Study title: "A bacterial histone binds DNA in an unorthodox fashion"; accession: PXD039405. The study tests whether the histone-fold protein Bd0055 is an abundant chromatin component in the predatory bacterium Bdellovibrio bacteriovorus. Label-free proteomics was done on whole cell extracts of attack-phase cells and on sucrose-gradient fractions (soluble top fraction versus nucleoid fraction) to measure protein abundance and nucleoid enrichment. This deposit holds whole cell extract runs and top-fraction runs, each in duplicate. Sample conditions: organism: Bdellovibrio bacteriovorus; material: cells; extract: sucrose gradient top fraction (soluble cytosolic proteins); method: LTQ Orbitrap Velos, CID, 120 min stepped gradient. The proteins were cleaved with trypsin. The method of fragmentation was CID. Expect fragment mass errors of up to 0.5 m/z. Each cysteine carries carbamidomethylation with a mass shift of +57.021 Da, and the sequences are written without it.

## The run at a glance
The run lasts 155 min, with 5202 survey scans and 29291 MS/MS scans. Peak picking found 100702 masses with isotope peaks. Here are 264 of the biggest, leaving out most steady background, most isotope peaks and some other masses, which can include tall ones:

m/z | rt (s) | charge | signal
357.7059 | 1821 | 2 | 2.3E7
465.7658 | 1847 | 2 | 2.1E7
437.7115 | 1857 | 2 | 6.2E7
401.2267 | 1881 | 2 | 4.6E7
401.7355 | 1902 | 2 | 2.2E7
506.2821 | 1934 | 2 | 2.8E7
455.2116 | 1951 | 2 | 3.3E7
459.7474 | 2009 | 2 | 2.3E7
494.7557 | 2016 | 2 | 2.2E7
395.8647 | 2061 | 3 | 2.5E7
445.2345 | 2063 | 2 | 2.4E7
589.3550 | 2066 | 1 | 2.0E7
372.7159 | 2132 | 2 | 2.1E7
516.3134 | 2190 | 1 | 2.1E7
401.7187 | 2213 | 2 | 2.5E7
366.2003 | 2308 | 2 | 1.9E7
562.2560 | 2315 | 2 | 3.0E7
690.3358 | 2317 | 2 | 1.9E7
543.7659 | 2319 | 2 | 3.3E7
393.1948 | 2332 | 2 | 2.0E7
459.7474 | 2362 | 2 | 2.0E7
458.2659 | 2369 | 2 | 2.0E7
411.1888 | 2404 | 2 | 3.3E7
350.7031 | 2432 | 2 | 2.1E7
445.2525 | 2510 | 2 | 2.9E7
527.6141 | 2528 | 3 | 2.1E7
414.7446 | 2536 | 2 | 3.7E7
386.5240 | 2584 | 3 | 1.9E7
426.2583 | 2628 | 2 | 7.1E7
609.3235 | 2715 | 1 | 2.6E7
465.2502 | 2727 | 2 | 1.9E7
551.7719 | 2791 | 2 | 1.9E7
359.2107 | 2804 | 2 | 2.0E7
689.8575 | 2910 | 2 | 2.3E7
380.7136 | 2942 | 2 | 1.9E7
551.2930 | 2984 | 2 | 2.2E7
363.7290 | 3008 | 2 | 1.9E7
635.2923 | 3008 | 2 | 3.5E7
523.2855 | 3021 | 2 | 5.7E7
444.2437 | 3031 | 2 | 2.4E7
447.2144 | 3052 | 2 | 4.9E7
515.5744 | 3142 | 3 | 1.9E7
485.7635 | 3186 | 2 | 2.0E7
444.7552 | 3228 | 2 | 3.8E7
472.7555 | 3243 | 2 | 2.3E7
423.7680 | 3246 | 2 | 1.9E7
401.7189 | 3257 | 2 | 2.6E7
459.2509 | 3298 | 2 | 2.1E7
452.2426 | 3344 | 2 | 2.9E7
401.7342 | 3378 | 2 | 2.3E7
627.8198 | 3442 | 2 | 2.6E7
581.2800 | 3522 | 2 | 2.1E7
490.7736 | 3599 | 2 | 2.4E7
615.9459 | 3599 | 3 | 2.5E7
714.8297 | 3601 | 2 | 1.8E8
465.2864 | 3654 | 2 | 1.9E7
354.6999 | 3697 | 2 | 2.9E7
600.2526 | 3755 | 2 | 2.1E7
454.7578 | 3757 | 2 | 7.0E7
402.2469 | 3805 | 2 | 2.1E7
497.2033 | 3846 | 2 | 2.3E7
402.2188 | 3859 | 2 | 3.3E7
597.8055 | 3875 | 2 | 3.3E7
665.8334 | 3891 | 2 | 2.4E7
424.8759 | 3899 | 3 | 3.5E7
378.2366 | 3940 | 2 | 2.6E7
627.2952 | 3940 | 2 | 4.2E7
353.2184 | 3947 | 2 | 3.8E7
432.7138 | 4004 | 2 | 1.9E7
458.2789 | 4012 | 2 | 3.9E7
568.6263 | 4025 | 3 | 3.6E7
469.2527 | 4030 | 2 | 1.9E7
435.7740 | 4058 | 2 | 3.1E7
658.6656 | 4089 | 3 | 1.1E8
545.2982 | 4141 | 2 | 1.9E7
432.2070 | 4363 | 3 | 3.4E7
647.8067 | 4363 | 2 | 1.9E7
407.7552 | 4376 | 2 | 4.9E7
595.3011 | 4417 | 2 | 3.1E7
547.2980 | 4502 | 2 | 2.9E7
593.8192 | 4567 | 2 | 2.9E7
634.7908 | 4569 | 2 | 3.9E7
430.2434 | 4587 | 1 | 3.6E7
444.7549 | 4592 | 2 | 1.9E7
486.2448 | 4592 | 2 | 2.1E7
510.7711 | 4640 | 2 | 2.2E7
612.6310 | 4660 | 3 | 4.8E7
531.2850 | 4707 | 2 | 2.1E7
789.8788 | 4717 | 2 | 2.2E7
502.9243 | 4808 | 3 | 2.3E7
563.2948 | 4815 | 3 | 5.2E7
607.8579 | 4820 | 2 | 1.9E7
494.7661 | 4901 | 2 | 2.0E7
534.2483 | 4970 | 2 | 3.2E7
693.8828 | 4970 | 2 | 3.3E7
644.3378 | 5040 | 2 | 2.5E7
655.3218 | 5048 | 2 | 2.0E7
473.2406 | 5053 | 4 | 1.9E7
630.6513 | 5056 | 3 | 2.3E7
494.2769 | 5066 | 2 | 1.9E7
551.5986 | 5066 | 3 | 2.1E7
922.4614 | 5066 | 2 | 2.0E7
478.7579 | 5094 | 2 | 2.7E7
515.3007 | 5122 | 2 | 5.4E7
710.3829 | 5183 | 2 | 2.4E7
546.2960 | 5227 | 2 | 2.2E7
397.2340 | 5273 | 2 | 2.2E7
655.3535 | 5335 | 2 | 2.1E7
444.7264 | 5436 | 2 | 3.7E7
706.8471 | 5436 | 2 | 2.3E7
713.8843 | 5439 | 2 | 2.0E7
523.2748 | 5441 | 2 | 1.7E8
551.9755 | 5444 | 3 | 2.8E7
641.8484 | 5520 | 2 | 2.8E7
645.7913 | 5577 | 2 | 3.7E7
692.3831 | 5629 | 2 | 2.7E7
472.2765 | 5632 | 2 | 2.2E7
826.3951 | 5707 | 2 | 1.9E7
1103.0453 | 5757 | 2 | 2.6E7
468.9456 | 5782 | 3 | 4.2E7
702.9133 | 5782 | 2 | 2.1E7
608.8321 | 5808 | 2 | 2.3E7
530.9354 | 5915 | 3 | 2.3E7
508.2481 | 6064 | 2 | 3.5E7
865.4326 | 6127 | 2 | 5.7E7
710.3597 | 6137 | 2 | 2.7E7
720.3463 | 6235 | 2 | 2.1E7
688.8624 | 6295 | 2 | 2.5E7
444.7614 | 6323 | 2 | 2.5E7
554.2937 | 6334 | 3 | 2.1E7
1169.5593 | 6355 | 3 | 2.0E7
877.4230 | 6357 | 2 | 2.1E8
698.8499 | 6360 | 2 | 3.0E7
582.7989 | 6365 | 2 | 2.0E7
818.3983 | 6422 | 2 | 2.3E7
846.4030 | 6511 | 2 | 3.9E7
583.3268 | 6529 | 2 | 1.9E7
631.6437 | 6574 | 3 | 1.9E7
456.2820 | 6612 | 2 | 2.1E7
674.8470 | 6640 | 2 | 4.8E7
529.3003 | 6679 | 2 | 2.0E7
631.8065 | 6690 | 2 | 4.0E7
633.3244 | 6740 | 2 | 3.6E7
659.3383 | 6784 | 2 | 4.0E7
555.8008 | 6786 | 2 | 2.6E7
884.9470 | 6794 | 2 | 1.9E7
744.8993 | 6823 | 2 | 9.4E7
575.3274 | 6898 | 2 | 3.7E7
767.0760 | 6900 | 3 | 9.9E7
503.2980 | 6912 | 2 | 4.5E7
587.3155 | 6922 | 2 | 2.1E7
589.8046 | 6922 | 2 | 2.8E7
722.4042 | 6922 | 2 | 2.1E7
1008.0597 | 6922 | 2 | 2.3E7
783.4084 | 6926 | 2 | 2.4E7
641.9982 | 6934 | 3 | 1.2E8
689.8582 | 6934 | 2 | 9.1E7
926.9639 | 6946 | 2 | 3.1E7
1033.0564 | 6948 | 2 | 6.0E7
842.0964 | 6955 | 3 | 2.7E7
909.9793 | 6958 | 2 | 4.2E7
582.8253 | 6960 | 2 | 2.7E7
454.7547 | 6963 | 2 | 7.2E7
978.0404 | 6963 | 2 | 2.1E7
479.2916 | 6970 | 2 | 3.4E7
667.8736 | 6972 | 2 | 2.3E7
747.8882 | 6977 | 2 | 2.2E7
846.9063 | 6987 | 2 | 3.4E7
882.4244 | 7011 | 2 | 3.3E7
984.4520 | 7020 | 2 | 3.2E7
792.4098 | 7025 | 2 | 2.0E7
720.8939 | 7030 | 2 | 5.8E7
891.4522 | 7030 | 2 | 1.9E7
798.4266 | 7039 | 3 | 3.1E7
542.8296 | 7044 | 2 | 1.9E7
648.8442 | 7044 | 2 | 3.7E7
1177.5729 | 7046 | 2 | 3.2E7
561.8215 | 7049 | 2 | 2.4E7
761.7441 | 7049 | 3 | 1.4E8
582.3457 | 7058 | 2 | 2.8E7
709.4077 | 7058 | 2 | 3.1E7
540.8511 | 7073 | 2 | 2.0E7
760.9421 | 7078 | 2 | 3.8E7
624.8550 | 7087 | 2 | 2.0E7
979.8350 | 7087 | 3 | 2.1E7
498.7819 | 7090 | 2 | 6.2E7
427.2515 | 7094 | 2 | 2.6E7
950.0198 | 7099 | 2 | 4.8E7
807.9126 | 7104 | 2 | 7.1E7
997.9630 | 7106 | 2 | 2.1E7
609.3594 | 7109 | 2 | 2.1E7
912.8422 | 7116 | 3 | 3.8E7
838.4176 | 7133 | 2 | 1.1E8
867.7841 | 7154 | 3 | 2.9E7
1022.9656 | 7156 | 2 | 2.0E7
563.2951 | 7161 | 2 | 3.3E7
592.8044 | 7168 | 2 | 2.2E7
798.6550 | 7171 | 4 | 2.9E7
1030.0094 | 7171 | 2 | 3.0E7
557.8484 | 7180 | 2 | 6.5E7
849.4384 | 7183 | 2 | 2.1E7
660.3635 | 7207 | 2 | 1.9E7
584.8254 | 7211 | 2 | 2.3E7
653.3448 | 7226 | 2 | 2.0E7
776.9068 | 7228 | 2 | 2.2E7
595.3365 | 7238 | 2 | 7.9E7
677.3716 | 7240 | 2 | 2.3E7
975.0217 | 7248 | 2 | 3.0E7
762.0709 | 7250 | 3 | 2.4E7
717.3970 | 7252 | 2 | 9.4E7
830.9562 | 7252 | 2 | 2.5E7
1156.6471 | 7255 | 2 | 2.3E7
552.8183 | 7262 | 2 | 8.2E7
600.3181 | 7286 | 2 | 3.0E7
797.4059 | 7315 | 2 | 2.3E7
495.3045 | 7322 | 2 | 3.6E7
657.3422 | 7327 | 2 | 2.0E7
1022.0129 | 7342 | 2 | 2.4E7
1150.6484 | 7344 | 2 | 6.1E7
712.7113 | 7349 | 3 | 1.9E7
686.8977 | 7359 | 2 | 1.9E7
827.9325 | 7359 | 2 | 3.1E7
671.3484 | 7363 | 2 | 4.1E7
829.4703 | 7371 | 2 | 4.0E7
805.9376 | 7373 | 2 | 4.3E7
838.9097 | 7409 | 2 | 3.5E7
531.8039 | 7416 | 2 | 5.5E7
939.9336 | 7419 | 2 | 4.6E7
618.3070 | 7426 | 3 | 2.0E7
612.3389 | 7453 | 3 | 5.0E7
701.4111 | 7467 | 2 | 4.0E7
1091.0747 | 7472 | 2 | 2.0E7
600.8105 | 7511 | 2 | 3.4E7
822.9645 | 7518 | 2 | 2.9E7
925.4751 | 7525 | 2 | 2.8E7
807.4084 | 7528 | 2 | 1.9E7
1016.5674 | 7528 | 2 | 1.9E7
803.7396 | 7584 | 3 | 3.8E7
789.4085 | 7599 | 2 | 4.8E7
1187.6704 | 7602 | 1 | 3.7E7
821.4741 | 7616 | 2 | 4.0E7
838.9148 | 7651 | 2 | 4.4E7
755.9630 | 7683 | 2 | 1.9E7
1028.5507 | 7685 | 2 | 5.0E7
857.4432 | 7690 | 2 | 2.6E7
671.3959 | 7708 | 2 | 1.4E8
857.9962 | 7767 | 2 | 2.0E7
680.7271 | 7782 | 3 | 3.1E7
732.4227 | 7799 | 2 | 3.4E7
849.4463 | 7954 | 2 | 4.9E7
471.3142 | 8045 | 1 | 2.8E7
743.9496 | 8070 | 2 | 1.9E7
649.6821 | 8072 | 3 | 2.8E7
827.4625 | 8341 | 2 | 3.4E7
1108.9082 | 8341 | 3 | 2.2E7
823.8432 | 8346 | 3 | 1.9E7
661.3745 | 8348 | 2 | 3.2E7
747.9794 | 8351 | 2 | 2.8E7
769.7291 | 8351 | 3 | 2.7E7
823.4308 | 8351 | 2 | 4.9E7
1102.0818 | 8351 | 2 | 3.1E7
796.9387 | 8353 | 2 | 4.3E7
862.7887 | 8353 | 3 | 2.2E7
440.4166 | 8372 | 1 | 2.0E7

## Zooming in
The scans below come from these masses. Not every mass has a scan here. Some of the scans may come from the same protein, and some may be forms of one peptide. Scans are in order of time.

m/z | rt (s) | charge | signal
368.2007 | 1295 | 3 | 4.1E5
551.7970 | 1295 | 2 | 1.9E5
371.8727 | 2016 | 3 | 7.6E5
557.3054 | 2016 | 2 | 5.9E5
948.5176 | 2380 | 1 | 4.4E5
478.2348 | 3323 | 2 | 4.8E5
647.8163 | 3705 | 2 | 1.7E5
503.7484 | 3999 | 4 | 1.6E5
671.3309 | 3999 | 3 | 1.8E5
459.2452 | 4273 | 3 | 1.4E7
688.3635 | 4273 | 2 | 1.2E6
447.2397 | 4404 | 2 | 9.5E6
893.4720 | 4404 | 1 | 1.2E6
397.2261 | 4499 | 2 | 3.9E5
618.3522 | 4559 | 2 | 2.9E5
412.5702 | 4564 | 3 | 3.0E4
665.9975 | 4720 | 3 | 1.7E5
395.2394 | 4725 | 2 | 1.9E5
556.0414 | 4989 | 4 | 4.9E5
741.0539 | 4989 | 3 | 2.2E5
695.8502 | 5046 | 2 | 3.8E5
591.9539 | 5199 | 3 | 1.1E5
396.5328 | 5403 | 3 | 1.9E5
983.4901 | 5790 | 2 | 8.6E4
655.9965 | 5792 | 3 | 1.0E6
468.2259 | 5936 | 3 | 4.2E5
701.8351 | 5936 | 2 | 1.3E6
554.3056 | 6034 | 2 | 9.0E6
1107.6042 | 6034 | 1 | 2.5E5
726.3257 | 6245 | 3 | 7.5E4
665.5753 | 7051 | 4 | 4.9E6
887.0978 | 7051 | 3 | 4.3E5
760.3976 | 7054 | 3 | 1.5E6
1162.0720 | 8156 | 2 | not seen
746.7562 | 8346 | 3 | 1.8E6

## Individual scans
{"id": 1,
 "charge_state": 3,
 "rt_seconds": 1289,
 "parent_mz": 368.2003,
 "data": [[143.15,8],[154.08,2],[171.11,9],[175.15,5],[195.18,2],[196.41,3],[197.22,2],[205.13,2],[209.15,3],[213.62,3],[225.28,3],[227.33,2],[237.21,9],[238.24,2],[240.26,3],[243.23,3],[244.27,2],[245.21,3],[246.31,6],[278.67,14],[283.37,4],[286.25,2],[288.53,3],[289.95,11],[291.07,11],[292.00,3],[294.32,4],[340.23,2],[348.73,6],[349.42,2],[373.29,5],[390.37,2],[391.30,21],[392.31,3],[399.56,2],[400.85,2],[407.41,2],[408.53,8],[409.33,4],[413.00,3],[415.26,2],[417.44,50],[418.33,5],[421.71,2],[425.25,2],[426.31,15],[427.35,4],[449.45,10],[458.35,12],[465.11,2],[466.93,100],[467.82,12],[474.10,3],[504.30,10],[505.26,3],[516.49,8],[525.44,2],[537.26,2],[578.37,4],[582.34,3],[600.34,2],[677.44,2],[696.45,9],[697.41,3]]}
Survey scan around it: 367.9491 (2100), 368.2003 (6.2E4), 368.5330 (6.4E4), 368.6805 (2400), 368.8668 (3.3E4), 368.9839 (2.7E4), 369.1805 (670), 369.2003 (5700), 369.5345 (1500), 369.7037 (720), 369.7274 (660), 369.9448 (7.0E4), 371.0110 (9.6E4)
Peptide matches:
  AVVHGGGVNHR (near certain, 99%)
Peak assignments: y_1 = 175.15, y_3 = 426.31, y_4 = 525.44, y_5 = 582.34, y_7 = 696.45, y_7++ = 348.73, y_8++ = 417.44, y_8+++ = 278.67, y_9++ = 466.93, b_2 = 171.11, b_7 = 578.37, b_7++ = 289.95, b_8 = 677.44, a_2 = 143.15, y_3 isotope = 427.35, y_7 isotope = 697.41

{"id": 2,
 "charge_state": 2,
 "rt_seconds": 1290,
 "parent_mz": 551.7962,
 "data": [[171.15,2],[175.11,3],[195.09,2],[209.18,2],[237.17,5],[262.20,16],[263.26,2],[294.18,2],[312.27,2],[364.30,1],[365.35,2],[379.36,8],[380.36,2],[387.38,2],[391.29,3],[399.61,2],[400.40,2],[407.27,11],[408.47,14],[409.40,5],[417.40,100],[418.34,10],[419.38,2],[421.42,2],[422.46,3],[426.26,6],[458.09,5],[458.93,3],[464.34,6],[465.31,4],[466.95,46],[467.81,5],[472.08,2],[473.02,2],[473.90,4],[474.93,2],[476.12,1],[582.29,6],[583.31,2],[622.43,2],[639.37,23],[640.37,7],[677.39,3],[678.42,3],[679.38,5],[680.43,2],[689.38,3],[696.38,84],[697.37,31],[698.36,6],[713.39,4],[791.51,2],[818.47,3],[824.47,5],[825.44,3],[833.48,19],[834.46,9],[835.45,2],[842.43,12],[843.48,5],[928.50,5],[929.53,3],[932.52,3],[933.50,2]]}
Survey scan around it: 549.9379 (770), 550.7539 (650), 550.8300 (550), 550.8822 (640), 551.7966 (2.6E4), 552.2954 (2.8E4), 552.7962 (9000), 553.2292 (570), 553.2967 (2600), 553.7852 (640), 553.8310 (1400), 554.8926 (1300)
Same neutral mass as scan 1, at another charge and at about the same time. Recurring here: scan 1's b_2, b_8, y_1, y_3, y_5, y_7, y_8++ and y_9++.
Peptide matches:
  AVVHGGGVNHR (near certain, 99%)
Peak assignments: y_1 = 175.11, y_2 = 312.27, y_3 = 426.26, y_5 = 582.29, y_6 = 639.37, y_7 = 696.38, y_8 = 833.48, y_8++ = 417.40, y_9 = 932.52, y_9++ = 466.95, b_2 = 171.15, b_4 = 407.27, b_5 = 464.34, b_8 = 677.39, b_9 = 791.51, b_10 = 928.50, y_2-H2O = 294.18, y_7-NH3 = 679.38, a_4 = 379.36, y_5 isotope = 583.31, y_6 isotope = 640.37, y_7-NH3 isotope = 680.43, y_7 isotope = 697.37, y_8 isotope = 834.46, b_10 isotope = 929.53, y_9 isotope = 933.50

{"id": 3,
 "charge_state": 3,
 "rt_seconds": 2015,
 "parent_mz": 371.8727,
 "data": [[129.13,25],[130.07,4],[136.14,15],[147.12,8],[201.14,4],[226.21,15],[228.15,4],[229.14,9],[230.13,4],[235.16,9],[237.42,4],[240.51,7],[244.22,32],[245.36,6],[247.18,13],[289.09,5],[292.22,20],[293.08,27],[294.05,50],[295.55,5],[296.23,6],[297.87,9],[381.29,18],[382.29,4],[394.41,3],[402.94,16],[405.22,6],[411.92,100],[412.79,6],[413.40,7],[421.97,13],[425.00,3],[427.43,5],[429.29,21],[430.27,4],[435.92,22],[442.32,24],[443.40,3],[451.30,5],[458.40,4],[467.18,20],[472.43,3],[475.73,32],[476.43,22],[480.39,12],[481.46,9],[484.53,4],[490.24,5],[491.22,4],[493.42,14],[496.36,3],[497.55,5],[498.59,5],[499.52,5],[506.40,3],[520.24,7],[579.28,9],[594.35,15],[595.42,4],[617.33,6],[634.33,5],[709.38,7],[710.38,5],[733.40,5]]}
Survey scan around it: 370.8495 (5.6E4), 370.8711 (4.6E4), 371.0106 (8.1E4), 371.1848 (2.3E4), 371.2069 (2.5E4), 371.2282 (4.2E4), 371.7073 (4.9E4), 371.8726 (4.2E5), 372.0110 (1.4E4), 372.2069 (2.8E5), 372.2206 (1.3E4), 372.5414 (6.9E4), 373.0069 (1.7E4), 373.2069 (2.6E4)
Peptide matches:
  YKLDNVHPK (near certain, 99%)
Peak assignments: y_1 = 147.12, y_2 = 244.22, y_3 = 381.29, y_4 = 480.39, y_5 = 594.35, y_5++ = 297.87, y_6 = 709.38, y_7++ = 411.92, y_8++ = 475.73, b_2 = 292.22, b_3 = 405.22, b_4 = 520.24, b_5 = 634.33, b_6 = 733.40, b_7++ = 435.92, y_1-H2O = 129.13, y_2-H2O = 226.21, y_7-H2O++ = 402.94, imm(Y) = 136.14, y_3 isotope = 382.29, y_5 isotope = 595.42

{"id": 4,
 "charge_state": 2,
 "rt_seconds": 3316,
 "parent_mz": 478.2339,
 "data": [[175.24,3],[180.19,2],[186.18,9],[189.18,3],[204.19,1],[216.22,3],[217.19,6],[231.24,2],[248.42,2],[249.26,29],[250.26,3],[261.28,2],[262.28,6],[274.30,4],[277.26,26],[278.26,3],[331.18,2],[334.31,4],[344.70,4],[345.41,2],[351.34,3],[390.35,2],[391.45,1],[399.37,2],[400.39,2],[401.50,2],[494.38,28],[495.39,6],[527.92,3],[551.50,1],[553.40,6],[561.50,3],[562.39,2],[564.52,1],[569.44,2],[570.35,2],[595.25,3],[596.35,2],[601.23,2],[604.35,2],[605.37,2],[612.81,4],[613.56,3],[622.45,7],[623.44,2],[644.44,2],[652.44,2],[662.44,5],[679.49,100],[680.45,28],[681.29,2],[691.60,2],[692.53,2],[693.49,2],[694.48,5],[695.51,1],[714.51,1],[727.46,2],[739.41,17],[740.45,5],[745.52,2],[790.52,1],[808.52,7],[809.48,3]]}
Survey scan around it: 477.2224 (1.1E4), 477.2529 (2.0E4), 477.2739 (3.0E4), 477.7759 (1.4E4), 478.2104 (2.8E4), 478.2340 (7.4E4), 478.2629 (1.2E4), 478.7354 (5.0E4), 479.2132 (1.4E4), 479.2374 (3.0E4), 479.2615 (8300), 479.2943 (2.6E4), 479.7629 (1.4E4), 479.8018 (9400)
Peptide matches:
  FEGQGYVR (near certain, 98%)
Peak assignments: y_1 = 175.24, y_2 = 274.30, y_4 = 494.38, y_5 = 622.45, y_6 = 679.49, y_7 = 808.52, b_2 = 277.26, b_3 = 334.31, y_6-NH3 = 662.44, a_2 = 249.26, y_4 isotope = 495.39, y_5 isotope = 623.44, y_6 isotope = 680.45, y_7 isotope = 809.48

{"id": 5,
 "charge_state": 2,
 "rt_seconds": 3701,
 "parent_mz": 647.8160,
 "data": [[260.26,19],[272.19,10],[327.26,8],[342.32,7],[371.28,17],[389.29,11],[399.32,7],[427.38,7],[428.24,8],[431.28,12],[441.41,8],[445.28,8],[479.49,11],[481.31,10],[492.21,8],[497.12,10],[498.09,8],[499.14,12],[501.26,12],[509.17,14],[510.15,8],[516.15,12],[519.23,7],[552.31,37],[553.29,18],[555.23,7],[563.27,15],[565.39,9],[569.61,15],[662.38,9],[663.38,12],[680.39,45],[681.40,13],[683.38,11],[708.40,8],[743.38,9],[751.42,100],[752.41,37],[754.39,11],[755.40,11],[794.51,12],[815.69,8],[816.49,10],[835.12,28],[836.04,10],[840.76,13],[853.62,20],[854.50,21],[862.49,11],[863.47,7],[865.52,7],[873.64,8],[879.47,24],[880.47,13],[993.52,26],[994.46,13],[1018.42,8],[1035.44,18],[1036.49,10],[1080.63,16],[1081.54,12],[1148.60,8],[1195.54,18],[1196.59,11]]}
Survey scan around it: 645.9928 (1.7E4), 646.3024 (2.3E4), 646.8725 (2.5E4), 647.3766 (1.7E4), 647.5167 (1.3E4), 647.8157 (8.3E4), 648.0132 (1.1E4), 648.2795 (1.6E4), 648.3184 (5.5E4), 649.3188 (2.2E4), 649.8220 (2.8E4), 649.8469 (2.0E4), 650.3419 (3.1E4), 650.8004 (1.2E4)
Peptide matches:
  VDSNQAQYELK (near certain, 99%)
Peak assignments: y_2 = 260.26, y_3 = 389.29, y_4 = 552.31, y_5 = 680.39, y_6 = 751.42, y_7 = 879.47, y_8 = 993.52, y_9 = 1080.63, y_10 = 1195.54, b_7 = 743.38, b_9 = 1035.44, b_10 = 1148.60, y_3-H2O = 371.28, y_5-H2O = 662.38, y_5-NH3 = 663.38, y_7-NH3 = 862.49, b_4-NH3 = 399.32, b_9-NH3 = 1018.42, y_4 isotope = 553.29, y_5 isotope = 681.40, y_6 isotope = 752.41, y_7-NH3 isotope = 863.47, y_7 isotope = 880.47, y_8 isotope = 994.46, b_9 isotope = 1036.49, y_9 isotope = 1081.54, y_10 isotope = 1196.59

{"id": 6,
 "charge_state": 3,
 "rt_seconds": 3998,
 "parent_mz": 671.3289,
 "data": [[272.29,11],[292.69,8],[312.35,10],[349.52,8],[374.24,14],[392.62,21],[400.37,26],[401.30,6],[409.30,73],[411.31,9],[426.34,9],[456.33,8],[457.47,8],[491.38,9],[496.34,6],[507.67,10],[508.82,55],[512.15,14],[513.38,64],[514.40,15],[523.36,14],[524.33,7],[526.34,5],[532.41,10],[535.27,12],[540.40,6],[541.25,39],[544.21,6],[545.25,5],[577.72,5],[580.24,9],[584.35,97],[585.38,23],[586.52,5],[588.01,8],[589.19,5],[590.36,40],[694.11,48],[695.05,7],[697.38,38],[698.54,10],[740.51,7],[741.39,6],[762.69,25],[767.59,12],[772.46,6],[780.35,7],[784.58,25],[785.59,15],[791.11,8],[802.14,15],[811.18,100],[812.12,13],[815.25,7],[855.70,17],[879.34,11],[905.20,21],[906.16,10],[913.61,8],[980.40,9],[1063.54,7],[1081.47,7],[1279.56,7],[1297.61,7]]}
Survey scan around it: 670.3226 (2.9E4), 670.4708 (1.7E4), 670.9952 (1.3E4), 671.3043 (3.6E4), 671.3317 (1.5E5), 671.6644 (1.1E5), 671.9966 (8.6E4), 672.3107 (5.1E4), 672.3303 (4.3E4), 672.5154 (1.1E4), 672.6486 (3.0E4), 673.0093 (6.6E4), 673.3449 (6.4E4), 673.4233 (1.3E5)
Peptide matches:
  EDM(ox)PHGDVTTESLALKPR (near certain, 99%)
Peak assignments: y_2 = 272.29, y_3 = 400.37, y_4 = 513.38, y_5 = 584.35, y_5++ = 292.69, y_6 = 697.38, y_6++ = 349.52, y_7 = 784.58, y_8 = 913.61, y_9++ = 507.67, y_13++ = 694.11, y_14++ = 762.69, y_14+++ = 508.82, y_15++ = 811.18, y_16+++ = 590.36, y_4-NH3 = 496.34, y_7-NH3 = 767.59, y_15-H2O++ = 802.14, b_3-H2O = 374.24, b_7-H2O = 780.35, b_8-H2O = 879.34, b_9-H2O = 980.40, b_10-H2O = 1081.47, b_12-H2O = 1297.61, y_15+++ or b_10-H2O++ = 541.25, y_3 isotope = 401.30, y_4 isotope = 514.40, y_5 isotope = 585.38, y_6 isotope = 698.54, y_7 isotope = 785.59

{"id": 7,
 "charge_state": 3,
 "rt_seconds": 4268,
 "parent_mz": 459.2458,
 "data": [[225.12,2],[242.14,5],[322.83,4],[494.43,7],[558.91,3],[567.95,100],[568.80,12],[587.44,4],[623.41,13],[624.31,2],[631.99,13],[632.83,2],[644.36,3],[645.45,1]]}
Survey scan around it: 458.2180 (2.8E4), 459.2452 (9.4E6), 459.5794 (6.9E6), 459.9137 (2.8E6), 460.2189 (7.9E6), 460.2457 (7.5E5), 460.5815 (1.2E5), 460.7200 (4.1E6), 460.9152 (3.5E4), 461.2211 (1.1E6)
Peptide matches:
  IQFLTEPDREK (very likely, 90%)
Peak assignments: y_5 = 644.36, y_5++ = 322.83, y_8++ = 494.43, y_9++ = 567.95, y_10++ = 631.99, b_2 = 242.14, y_9-H2O++ = 558.91, y_5 isotope = 645.45

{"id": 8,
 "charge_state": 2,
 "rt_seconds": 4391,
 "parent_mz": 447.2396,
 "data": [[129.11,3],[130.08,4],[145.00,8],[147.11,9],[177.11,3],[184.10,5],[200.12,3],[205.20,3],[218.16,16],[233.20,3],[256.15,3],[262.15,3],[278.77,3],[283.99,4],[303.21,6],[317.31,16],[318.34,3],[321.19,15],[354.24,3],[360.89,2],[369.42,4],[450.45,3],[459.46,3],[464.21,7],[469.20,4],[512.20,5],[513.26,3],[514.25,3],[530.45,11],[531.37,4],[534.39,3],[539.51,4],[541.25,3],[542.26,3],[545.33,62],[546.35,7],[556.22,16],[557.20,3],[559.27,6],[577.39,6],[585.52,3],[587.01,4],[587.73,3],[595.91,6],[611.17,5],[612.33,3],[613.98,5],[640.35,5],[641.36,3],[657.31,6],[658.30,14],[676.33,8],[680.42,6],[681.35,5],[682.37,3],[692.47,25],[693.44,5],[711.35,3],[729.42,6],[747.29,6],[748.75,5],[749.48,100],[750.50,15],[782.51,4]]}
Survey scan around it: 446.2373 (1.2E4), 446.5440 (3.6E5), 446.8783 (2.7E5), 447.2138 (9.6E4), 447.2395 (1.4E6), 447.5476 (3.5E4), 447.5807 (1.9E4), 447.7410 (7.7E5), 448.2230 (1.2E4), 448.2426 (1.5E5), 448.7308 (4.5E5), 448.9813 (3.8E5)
Peptide matches:
  GSGFDIVAK (near certain, 99%)
Peak assignments: y_1 = 147.11, y_2 = 218.16, y_3 = 317.31, y_5 = 545.33, y_6 = 692.47, y_7 = 749.48, b_2 = 145.00, b_5 = 464.21, b_6 = 577.39, b_7 = 676.33, b_8 = 747.29, y_1-H2O = 129.11, y_1-NH3 = 130.08, y_2-H2O = 200.12, b_3-H2O = 184.10, b_6-H2O = 559.27, b_7-H2O = 658.30, b_8-H2O = 729.42, a_4 = 321.19, y_5 isotope = 546.35, y_6 isotope = 693.44, y_7 isotope = 750.50

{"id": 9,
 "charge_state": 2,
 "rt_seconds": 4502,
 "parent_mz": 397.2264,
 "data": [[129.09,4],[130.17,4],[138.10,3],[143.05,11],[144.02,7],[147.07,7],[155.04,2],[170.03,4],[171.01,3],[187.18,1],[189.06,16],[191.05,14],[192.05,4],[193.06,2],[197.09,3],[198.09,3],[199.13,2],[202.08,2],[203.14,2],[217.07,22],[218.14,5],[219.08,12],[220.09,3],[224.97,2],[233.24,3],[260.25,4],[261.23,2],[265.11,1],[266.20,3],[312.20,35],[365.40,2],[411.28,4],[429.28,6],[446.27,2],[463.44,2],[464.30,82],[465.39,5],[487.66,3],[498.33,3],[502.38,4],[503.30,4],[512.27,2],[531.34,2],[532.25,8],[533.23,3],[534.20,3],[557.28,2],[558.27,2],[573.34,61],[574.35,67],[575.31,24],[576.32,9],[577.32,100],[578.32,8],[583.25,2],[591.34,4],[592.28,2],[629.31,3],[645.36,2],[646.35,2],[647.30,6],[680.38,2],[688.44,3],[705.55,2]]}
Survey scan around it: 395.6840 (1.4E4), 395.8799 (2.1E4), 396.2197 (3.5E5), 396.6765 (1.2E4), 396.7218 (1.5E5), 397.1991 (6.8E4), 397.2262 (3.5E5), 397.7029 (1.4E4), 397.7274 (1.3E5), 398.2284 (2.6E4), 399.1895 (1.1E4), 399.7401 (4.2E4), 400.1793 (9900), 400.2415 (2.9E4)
Peptide matches:
  DTLVFAK (near certain, 99%)
Peak assignments: y_1 = 147.07, y_2 = 218.14, y_4 = 464.30, y_5 = 577.32, b_2 = 217.07, b_4 = 429.28, b_5 = 576.32, b_6 = 647.30, y_1-H2O = 129.09, y_1-NH3 = 130.17, b_3-H2O = 312.20, b_4-H2O = 411.28, b_6-H2O = 629.31, a_2 = 189.06, y_4 isotope = 465.39, y_5 isotope = 578.32

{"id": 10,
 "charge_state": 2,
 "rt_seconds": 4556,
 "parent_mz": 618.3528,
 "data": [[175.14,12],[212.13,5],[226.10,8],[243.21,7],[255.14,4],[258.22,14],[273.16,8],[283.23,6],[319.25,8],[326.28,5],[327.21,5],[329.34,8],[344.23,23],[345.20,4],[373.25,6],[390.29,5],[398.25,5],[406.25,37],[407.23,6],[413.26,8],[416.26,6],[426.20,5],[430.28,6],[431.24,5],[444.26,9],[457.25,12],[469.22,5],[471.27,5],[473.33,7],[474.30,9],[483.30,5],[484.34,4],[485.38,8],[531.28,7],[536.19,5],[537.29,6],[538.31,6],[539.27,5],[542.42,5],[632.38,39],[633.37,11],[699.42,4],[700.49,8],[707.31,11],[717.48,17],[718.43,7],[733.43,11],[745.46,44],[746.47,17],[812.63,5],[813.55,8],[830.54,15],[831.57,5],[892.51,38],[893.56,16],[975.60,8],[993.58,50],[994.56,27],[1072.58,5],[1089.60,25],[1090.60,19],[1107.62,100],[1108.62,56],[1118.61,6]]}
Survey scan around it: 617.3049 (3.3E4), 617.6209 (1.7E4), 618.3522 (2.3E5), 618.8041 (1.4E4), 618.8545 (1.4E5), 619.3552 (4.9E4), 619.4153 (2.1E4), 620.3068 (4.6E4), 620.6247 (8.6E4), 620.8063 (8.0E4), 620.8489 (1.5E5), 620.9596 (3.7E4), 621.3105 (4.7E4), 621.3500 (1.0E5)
Peptide matches:
  KNTFLIISGDK (near certain, 99%)
Peak assignments: y_3 = 319.25, y_4 = 406.25, y_6 = 632.38, y_7 = 745.46, y_7++ = 373.25, y_8 = 892.51, y_9 = 993.58, y_10 = 1107.62, b_2 = 243.21, b_3 = 344.23, b_6 = 717.48, b_7 = 830.54, b_10 = 1089.60, y_9-H2O = 975.60, b_2-NH3 = 226.10, b_3-H2O = 326.28, b_3-NH3 = 327.21, b_4-H2O = 473.33, b_4-NH3 = 474.30, b_6-H2O = 699.42, b_6-NH3 = 700.49, b_7-H2O = 812.63, b_7-NH3 = 813.55, b_10-NH3 = 1072.58, y_4 isotope = 407.23, y_6 isotope = 633.37, b_6 isotope = 718.43, y_7 isotope = 746.47, b_7 isotope = 831.57, y_8 isotope = 893.56, y_9 isotope = 994.56, y_10 isotope = 1108.62

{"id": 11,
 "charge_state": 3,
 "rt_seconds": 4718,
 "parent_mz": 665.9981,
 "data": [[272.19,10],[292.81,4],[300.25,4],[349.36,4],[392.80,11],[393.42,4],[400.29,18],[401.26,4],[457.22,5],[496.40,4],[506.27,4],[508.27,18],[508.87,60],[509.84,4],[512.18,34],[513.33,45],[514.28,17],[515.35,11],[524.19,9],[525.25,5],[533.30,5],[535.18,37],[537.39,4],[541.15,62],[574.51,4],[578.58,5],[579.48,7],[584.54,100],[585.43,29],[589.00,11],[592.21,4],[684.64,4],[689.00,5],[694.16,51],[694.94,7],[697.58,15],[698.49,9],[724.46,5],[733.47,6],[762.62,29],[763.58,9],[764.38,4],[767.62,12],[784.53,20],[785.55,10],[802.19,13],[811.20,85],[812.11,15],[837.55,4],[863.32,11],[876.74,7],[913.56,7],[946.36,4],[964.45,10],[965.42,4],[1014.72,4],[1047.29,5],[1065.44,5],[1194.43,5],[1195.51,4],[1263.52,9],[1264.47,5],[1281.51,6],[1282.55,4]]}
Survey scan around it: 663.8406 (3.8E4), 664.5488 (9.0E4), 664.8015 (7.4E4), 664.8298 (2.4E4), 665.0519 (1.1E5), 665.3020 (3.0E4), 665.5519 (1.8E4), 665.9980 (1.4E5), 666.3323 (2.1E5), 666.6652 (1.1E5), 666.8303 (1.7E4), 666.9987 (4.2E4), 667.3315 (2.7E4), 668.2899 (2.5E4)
Relative to scan 6, the neutral mass is about 15.99 Da lighter. Shared peaks include scan 6's y_6, y_6++, y_7, y_8, y_13++, y_14++, y_14+++ and y_15++.
Peptide matches:
  EDMPHGDVTTESLALKPR (near certain, 99%)
Peak assignments: y_2 = 272.19, y_3 = 400.29, y_4 = 513.33, y_5 = 584.54, y_5++ = 292.81, y_6 = 697.58, y_6++ = 349.36, y_7 = 784.53, y_7++ = 392.80, y_8 = 913.56, y_9 = 1014.72, y_9++ = 508.27, y_13++ = 694.16, y_14++ = 762.62, y_14+++ = 508.87, y_15++ = 811.20, y_15+++ = 541.15, y_4-NH3 = 496.40, y_15-H2O++ = 802.19, b_5-H2O = 592.21, b_9-H2O = 964.45, b_10-H2O = 1065.44, b_10-H2O++ = 533.30, b_12-H2O = 1281.51, b_14-H2O++ = 733.47, b_8-H2O or b_16++ = 863.32, y_3 isotope = 401.26, y_4 isotope = 514.28, y_5 isotope = 585.43, y_6 isotope = 698.49, y_7 isotope = 785.55, b_9-H2O isotope = 965.42, b_12-H2O isotope = 1282.55

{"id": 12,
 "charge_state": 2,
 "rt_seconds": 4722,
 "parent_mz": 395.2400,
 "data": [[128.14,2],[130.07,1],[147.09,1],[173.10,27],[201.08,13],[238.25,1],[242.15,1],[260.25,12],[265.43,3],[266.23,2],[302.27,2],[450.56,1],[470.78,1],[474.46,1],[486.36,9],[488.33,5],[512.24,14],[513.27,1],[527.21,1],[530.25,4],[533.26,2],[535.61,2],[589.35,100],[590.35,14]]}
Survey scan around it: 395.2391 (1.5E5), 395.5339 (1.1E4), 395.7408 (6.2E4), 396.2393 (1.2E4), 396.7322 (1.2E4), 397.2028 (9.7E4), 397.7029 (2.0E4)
Peptide matches:
  SITLDIK (very likely, 85%)
  LSTVELK (long shot, 10%)
Different peptides fit this precursor.
Peak assignments, taking the likeliest candidate: y_1 = 147.09, y_2 = 260.25, y_4 = 488.33, y_5 = 589.35, b_2 = 201.08, b_3 = 302.27, b_5 = 530.25, b_5-H2O = 512.24, a_2 = 173.10, b_5-H2O isotope = 513.27, y_5 isotope = 590.35

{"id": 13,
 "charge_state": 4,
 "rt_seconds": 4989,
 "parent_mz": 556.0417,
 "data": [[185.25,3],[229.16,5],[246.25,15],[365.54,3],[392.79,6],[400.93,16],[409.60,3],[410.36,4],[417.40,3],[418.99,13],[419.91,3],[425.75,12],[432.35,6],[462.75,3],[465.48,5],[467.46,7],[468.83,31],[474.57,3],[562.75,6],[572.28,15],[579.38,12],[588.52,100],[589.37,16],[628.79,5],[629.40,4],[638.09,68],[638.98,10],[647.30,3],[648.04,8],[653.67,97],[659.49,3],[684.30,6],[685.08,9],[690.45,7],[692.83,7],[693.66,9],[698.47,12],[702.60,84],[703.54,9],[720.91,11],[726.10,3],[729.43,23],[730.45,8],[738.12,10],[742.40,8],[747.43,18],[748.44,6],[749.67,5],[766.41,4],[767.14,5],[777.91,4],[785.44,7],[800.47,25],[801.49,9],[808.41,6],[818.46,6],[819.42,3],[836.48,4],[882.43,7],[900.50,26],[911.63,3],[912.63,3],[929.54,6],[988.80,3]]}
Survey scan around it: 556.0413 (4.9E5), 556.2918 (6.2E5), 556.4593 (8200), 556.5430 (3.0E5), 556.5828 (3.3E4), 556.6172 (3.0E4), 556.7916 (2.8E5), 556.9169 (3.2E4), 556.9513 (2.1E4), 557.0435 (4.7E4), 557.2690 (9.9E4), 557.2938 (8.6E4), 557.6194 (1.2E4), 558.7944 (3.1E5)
Peptide matches:
  VREHSNLPIEVEAGTVEDVK (near certain, 99%)
Peak assignments: y_2 = 246.25, y_6 = 690.45, y_7 = 747.43, b_7 = 836.48, b_7++ = 418.99, b_11++ = 638.09, b_11+++ = 425.75, b_12++ = 702.60, b_12+++ = 468.83, b_13++ = 738.12, b_14++ = 766.41, y_2-NH3 = 229.16, y_8-H2O = 800.47, y_9-H2O = 929.54, y_5-NH3 or b_16-H2O+++ = 572.28, b_10-H2O++ or y_11-H2O++ = 579.38, y_11++ or b_10++ = 588.52, y_13++ or b_12-H2O++ = 693.66, y_7 isotope = 748.44, y_8-H2O isotope = 801.49

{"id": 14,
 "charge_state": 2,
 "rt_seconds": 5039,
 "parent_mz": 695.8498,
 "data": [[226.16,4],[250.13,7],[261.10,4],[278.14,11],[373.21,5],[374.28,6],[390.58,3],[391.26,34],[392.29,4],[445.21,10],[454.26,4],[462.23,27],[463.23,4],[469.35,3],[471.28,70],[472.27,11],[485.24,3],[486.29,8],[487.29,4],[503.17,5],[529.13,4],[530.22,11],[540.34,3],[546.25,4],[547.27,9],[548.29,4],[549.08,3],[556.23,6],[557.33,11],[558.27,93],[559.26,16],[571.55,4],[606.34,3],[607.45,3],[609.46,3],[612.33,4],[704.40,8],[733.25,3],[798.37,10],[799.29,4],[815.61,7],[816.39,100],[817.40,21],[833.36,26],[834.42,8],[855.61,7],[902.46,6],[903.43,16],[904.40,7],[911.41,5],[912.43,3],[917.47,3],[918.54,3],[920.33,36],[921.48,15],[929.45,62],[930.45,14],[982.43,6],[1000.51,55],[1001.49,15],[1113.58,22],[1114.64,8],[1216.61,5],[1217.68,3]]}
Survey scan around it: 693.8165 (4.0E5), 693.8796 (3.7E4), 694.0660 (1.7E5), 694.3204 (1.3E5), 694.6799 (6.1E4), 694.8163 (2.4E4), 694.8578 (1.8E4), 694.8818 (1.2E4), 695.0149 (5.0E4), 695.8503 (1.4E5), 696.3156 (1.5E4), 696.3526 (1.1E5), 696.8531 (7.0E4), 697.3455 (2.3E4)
Peptide matches:
  NYLALEESPQAR (near certain, 99%)
Peak assignments: y_4 = 471.28, y_5 = 558.27, y_7 = 816.39, y_8 = 929.45, y_9 = 1000.51, y_10 = 1113.58, b_2 = 278.14, b_3 = 391.26, b_4 = 462.23, b_6 = 704.40, b_7 = 833.36, b_8 = 920.33, b_11 = 1216.61, y_4-NH3 = 454.26, y_5-H2O = 540.34, y_7-H2O = 798.37, y_8-H2O = 911.41, y_9-H2O = 982.43, b_2-NH3 = 261.10, b_3-H2O = 373.21, b_4-NH3 = 445.21, b_5-H2O = 557.33, b_8-H2O = 902.46, b_8-NH3 = 903.43, a_2 = 250.13, a_5 = 547.27, b_3 isotope = 392.29, b_4 isotope = 463.23, y_4 isotope = 472.27, y_5 isotope = 559.26, y_7 isotope = 817.40, b_7 isotope = 834.42, b_8-NH3 isotope = 904.40, b_8 isotope = 921.48, y_8 isotope = 930.45, y_9 isotope = 1001.49, y_10 isotope = 1114.64, b_11 isotope = 1217.68

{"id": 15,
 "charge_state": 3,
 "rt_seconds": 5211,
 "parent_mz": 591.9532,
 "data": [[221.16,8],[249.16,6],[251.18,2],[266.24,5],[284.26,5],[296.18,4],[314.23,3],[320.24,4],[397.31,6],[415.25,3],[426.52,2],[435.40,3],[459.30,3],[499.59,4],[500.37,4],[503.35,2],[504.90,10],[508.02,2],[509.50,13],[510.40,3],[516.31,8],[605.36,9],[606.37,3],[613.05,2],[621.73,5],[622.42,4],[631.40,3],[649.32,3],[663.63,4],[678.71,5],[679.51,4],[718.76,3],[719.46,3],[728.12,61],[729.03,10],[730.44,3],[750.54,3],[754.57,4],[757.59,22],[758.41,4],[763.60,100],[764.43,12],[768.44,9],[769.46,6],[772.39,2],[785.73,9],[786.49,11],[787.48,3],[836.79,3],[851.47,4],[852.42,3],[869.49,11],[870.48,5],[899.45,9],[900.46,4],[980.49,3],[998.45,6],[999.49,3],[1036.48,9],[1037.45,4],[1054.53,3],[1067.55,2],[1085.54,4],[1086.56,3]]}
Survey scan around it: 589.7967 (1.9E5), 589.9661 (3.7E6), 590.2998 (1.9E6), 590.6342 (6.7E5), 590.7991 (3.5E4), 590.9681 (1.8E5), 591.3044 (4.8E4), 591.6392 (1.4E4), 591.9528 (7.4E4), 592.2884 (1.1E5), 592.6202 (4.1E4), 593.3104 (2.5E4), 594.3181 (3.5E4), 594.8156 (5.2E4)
Peptide matches:
  TFAPDCHSVIEDGVVK (very likely, 90%)
Peak assignments: y_13++ = 728.12, y_14++ = 763.60, y_14+++ = 509.50, b_2 = 249.16, b_3 = 320.24, a_2 = 221.16

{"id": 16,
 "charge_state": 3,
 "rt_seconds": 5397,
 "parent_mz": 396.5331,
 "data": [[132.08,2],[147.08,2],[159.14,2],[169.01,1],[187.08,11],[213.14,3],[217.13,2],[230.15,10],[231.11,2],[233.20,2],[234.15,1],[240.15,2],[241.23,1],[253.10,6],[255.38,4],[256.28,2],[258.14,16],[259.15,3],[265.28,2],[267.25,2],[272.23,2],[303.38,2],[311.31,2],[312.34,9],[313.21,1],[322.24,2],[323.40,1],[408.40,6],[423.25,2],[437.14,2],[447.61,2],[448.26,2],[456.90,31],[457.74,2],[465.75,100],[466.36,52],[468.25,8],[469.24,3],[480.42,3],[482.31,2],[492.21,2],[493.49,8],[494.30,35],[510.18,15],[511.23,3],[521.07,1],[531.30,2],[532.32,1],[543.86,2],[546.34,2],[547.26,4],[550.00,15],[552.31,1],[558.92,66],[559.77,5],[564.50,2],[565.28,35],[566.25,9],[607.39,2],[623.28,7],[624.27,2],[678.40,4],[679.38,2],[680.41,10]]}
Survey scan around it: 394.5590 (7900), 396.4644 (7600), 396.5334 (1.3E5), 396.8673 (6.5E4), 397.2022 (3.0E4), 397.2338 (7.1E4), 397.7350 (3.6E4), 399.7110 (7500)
Peptide matches:
  AWDHLPSFSK (near certain, 99%)
Peak assignments: y_4 = 468.25, y_5 = 565.28, y_6 = 678.40, y_7++ = 408.40, y_8++ = 465.75, y_9++ = 558.92, b_2 = 258.14, b_3++ = 187.08, b_4 = 510.18, b_5 = 623.28, b_5++ = 312.34, y_5-H2O = 547.26, y_8-H2O++ = 456.90, y_9-H2O++ = 550.00, a_2 = 230.15, y_4 isotope = 469.24, b_4 isotope = 511.23, y_5 isotope = 566.25, b_5 isotope = 624.27, y_6 isotope = 679.38

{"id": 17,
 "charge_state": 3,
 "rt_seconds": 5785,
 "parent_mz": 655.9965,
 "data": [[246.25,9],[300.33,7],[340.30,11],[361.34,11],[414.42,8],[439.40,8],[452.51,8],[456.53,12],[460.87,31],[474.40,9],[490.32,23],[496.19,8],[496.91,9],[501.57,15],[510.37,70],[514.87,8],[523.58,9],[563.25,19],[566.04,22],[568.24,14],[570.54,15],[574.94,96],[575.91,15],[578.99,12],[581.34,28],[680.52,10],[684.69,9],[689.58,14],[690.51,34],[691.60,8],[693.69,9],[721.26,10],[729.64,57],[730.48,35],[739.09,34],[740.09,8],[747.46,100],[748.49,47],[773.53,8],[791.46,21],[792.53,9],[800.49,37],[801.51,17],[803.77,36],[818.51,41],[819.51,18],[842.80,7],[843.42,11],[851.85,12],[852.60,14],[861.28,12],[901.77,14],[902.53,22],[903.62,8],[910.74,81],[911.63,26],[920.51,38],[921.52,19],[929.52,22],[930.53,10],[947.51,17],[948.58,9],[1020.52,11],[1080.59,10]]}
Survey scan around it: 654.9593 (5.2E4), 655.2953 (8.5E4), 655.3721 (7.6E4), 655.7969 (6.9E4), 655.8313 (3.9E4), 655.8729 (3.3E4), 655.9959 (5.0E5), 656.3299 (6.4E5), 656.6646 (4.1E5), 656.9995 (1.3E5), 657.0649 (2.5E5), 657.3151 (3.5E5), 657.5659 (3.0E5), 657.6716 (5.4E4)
Compared with scan 13, this peptide measures about 255.17 Da lighter. Shared peaks include that scan's y_2, y_6 and y_7. Moved by the same mass, divided by the ion's charge: that scan's b_7 to 581.34 (b_5 here), b_11++ to 510.37 (b_9++ here), b_12++ to 574.94 (b_10++ here).
Peptide matches:
  EHSNLPIEVEAGTVEDVK (near certain, 99%)
Peak assignments: y_2 = 246.25, y_3 = 361.34, y_4 = 490.32, y_6 = 690.51, y_7 = 747.46, y_8 = 818.51, y_9 = 947.51, y_9++ = 474.40, y_13++ = 693.69, b_5 = 581.34, b_7 = 791.46, b_8 = 920.51, b_8++ = 460.87, b_9++ = 510.37, b_10++ = 574.94, b_13++ = 689.58, b_14++ = 739.09, b_15++ = 803.77, b_16++ = 861.28, b_17++ = 910.74, y_8-H2O = 800.49, y_9-H2O = 929.52, y_10-H2O++ = 514.87, b_8-H2O = 902.53, b_13-H2O++ = 680.52, y_6 isotope = 691.60, y_7 isotope = 748.49, b_7 isotope = 792.53, y_8-H2O isotope = 801.51, y_8 isotope = 819.51, b_8-H2O isotope = 903.62, b_8 isotope = 921.52, y_9-H2O isotope = 930.53, y_9 isotope = 948.58

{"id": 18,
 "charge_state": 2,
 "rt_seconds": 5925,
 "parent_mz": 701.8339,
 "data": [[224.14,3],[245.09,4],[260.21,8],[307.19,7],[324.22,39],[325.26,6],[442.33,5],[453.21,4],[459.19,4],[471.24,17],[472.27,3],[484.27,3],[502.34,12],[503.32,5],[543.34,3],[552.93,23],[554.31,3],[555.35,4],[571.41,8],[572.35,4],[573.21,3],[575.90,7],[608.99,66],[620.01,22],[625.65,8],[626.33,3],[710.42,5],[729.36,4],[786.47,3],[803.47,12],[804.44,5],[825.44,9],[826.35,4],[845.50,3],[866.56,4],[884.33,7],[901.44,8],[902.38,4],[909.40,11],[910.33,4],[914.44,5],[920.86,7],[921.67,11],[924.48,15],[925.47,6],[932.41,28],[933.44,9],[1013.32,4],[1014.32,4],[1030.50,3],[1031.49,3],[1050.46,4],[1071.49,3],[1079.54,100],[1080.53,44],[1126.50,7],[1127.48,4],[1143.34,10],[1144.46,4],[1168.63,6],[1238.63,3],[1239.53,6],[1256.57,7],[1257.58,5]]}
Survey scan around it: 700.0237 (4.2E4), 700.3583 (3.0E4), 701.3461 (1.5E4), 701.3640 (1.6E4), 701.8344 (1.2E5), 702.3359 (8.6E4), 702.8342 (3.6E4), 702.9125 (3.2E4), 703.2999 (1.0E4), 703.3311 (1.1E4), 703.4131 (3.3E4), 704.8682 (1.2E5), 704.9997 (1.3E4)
Peptide matches:
  WHFEEGDEILK (near certain, 99%)
Peak assignments: y_2 = 260.21, y_4 = 502.34, y_7 = 803.47, y_8 = 932.41, y_9 = 1079.54, y_10++ = 608.99, b_2 = 324.22, b_3 = 471.24, b_5 = 729.36, b_7 = 901.44, b_8 = 1030.50, b_9 = 1143.34, b_10 = 1256.57, y_4-H2O = 484.27, y_8-H2O = 914.44, b_3-H2O = 453.21, b_10-H2O = 1238.63, b_10-H2O++ = 620.01, b_3 isotope = 472.27, y_4 isotope = 503.32, y_7 isotope = 804.44, b_7 isotope = 902.38, y_8 isotope = 933.44, y_9 isotope = 1080.53, b_9 isotope = 1144.46, b_10 isotope = 1257.58

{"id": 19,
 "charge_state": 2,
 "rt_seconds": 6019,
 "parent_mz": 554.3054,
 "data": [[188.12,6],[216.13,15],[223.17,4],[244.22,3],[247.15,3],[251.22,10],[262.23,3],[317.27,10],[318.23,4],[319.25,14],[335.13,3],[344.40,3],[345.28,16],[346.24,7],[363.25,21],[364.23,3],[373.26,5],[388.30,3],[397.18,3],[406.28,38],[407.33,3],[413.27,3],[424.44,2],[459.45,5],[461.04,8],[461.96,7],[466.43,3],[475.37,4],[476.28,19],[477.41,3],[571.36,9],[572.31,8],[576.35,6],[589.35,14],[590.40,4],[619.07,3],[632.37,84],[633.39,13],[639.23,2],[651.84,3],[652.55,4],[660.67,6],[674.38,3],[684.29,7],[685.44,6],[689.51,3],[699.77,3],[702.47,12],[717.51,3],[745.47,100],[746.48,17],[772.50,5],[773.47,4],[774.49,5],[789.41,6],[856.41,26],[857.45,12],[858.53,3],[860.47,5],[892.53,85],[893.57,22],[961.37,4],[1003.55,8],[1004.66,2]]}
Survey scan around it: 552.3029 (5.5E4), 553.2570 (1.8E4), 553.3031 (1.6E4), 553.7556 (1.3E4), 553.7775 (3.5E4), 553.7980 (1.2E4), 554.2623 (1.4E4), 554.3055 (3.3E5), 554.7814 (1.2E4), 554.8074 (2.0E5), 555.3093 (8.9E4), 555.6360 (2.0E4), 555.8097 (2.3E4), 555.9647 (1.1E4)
Against scan 10, this peptide measures about 128.09 Da lighter. Shared peaks include that scan's y_3, y_4, y_6, y_7, y_7++ and y_8. Moved by the same mass: scan 10's b_3 to 216.13 (b_2 here), b_6 to 589.35 (b_5 here), b_7 to 702.47 (b_6 here).
Peptide matches:
  NTFLIISGDK (near certain, 99%)
Peak assignments: y_2 = 262.23, y_3 = 319.25, y_4 = 406.28, y_6 = 632.37, y_7 = 745.47, y_7++ = 373.26, y_8 = 892.53, b_2 = 216.13, b_3 = 363.25, b_4 = 476.28, b_5 = 589.35, b_6 = 702.47, b_7 = 789.41, y_2-H2O = 244.22, y_4-H2O = 388.30, y_5-H2O++ = 251.22, b_3-H2O = 345.28, b_5-H2O = 571.36, b_7-NH3 = 772.50, a_2 = 188.12, a_3 = 335.13, b_3 isotope = 364.23, y_4 isotope = 407.33, b_4 isotope = 477.41, b_5 isotope = 590.40, y_6 isotope = 633.39, y_7 isotope = 746.48, y_8 isotope = 893.57

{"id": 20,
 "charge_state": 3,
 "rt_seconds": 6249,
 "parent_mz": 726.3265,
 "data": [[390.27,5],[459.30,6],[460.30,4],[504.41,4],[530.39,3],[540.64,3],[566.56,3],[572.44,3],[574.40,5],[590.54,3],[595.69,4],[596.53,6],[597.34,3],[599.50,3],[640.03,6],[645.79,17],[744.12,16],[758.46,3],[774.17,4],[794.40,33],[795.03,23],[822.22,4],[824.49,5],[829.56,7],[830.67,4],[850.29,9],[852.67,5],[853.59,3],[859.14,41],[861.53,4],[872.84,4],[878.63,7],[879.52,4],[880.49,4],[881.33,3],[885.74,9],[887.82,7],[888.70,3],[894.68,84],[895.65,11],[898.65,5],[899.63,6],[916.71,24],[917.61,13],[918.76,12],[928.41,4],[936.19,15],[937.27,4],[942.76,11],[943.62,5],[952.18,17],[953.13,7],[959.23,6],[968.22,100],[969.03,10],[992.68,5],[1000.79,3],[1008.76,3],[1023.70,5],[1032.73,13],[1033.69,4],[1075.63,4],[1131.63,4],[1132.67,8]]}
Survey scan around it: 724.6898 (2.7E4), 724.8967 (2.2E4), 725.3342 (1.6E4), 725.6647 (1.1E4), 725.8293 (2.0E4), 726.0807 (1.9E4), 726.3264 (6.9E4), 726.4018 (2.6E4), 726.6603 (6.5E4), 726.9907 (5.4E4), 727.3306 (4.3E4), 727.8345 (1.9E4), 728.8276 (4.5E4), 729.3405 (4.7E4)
Peptide matches:
  IEM(ox)AETMFQYVDQDRER (near certain, 99%)
Peak assignments: y_11++ = 744.12, y_12++ = 794.40, y_13++ = 859.14, y_14++ = 894.68, y_15++ = 968.22, y_15+++ = 645.79, y_16++ = 1032.73, b_3 = 390.27, b_7 = 822.22, y_14-H2O++ or y_14-NH3++ = 885.74

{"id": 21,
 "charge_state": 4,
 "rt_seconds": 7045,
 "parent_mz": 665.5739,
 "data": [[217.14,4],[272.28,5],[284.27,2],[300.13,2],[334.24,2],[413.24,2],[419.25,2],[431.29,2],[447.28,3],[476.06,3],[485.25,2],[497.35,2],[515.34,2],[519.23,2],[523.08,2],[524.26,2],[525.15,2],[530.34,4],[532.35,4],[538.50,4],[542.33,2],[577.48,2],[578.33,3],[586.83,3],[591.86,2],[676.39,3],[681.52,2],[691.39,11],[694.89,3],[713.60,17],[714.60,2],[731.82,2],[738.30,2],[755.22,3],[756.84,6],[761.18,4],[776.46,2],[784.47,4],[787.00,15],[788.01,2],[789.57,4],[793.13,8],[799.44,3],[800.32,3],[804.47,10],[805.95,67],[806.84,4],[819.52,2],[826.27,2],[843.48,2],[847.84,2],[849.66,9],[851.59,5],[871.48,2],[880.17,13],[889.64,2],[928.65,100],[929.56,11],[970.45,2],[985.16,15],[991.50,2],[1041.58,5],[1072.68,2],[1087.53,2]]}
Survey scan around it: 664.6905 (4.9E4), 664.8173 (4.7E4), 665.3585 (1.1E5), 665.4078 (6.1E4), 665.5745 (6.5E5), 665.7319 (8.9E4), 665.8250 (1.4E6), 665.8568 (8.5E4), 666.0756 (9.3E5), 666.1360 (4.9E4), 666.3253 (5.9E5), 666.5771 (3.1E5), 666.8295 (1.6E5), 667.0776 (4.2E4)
Peptide matches:
  IMFGEILPGEFVGEM(ox)GHFNHEPR (very likely, 90%)
Peak assignments: y_2 = 272.28, y_4 = 538.50, y_6 = 799.44, y_8++ = 497.35, y_12++ = 713.60, y_13++ = 787.00, y_14++ = 851.59, y_15++ = 880.17, y_16++ = 928.65, y_17++ = 985.16, y_18++ = 1041.58, y_21+++ = 805.95, y_22+++ = 849.66, b_5 = 578.33, b_6 = 691.39, b_7 = 804.47, b_10 = 1087.53, b_4-H2O = 431.29, a_2 = 217.14

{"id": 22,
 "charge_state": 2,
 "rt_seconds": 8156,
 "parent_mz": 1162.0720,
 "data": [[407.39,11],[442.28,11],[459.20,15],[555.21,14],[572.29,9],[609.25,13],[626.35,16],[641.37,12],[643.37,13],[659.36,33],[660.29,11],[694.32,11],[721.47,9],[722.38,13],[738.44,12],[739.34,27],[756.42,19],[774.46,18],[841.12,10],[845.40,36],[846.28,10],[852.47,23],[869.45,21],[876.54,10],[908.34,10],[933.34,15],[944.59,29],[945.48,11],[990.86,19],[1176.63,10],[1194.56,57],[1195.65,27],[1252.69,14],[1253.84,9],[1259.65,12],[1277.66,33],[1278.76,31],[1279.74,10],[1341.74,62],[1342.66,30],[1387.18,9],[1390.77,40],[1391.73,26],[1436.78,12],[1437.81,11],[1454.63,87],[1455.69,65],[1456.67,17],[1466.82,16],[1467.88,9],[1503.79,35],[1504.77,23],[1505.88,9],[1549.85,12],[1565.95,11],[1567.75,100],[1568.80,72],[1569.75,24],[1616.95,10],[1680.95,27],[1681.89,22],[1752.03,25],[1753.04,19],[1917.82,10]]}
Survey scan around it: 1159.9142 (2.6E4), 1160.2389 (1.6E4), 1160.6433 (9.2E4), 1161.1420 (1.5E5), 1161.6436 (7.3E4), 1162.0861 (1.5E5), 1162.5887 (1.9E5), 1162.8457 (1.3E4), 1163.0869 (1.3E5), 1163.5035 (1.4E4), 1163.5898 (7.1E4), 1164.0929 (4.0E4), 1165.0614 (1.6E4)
Peptide matches:
  NNDDIAIIIM(ox)SYVADHDIFK (near certain, 99%)
Peak assignments: y_3 = 407.39, y_5 = 659.36, y_6 = 774.46, y_7 = 845.40, y_8 = 944.59, y_10 = 1194.56, y_11 = 1341.74, y_12 = 1454.63, y_13 = 1567.75, y_14 = 1680.95, y_14++ = 841.12, y_15 = 1752.03, y_15++ = 876.54, y_16++ = 933.34, y_17++ = 990.86, b_4 = 459.20, b_5 = 572.29, b_6 = 643.37, b_7 = 756.42, b_8 = 869.45, b_14 = 1549.85, y_5-H2O = 641.37, y_10-H2O = 1176.63, y_12-H2O = 1436.78, b_4-NH3 = 442.28, b_5-NH3 = 555.21, b_6-NH3 = 626.35, b_7-H2O = 738.44, b_7-NH3 = 739.34, b_8-NH3 = 852.47, y_5 isotope = 660.29, y_7 isotope = 846.28, y_8 isotope = 945.48, y_10 isotope = 1195.65, y_11 isotope = 1342.66, y_12-H2O isotope = 1437.81, y_12 isotope = 1455.69, y_13 isotope = 1568.80, y_14 isotope = 1681.89, y_15 isotope = 1753.04

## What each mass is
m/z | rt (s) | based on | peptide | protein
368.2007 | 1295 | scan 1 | AVVHGGGVNHR | nadC
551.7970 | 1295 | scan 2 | AVVHGGGVNHR | nadC
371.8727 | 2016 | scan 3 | YKLDNVHPK | Putative transcriptional regulator (Q6MHS5)
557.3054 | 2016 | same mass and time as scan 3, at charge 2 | YKLDNVHPK | Putative transcriptional regulator (Q6MHS5)
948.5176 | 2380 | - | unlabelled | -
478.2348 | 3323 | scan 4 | FEGQGYVR | Putative ribosomal protein N-acetyltransferase (Q6MNS3)
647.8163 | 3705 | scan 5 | VDSNQAQYELK | Putative transcriptional regulator (Q6MHS5)
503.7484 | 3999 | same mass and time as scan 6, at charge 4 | EDM(ox)PHGDVTTESLALKPR | nadC
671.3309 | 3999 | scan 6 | EDM(ox)PHGDVTTESLALKPR | nadC
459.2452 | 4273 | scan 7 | IQFLTEPDREK | Putative transcriptional regulator (Q6MHS5)
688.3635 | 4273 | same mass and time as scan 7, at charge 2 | IQFLTEPDREK | Putative transcriptional regulator (Q6MHS5)
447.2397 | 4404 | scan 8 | GSGFDIVAK | Putative transcriptional regulator (Q6MHS5)
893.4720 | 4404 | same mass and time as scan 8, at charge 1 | GSGFDIVAK | Putative transcriptional regulator (Q6MHS5)
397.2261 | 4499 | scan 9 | DTLVFAK | Putative ribosomal protein N-acetyltransferase (Q6MNS3)
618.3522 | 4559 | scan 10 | KNTFLIISGDK | Putative transcriptional regulator (Q6MHS5)
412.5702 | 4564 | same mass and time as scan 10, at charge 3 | KNTFLIISGDK | Putative transcriptional regulator (Q6MHS5)
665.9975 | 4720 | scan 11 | EDMPHGDVTTESLALKPR | nadC
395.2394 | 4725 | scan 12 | SITLDIK | capM
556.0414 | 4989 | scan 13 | VREHSNLPIEVEAGTVEDVK | nadC
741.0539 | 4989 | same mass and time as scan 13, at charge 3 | VREHSNLPIEVEAGTVEDVK | nadC
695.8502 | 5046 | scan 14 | NYLALEESPQAR | Predicted metal-dependent hydrolase (Q6MI67)
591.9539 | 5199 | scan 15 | TFAPDCHSVIEDGVVK | Predicted metal-dependent hydrolase (Q6MI67)
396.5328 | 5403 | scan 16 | AWDHLPSFSK | Predicted metal-dependent hydrolase (Q6MI67)
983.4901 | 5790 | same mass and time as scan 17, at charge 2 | EHSNLPIEVEAGTVEDVK | nadC
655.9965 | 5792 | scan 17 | EHSNLPIEVEAGTVEDVK | nadC
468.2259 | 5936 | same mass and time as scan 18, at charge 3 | WHFEEGDEILK | nadC
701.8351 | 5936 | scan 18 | WHFEEGDEILK | nadC
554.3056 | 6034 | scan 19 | NTFLIISGDK | Putative transcriptional regulator (Q6MHS5)
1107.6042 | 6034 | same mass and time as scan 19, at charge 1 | NTFLIISGDK | Putative transcriptional regulator (Q6MHS5)
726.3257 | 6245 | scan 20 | IEM(ox)AETMFQYVDQDRER | Putative ribosomal protein N-acetyltransferase (Q6MNS3)
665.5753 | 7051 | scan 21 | IMFGEILPGEFVGEM(ox)GHFNHEPR | Putative transcriptional regulator (Q6MHS5)
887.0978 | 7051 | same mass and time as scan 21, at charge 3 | IMFGEILPGEFVGEM(ox)GHFNHEPR | Putative transcriptional regulator (Q6MHS5)
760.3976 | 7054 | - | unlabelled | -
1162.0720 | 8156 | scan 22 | NNDDIAIIIM(ox)SYVADHDIFK | Putative transcriptional regulator (Q6MHS5)
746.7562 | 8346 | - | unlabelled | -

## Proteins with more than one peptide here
- Scans 1, 2, 6, 11, 13, 17 and 18: 5 peptides of Probable nicotinate-nucleotide pyrophosphorylase [carboxylating] (nadC, Q6MJL3). These scans cover residues 13-30, 65-75, 141-151 and 178-197 of its 274 residues.
- Scans 3, 5, 7, 8, 10, 19, 21 and 22: 8 peptides of Putative transcriptional regulator (Bd3465, Q6MHS5). These scans cover residues 8-18, 48-56, 67-75, 81-100, 108-118, 132-142 and 180-202 of its 253 residues.
- Scans 4, 9 and 20: 3 peptides of Putative ribosomal protein N-acetyltransferase (Bd1164, Q6MNS3). These scans cover residues 22-38, 110-117 and 173-179 of its 184 residues.
- Scans 14, 15 and 16: 3 peptides of Predicted metal-dependent hydrolase (Bd3303, Q6MI67). These scans cover residues 119-128, 368-379 and 397-412 of its 422 residues.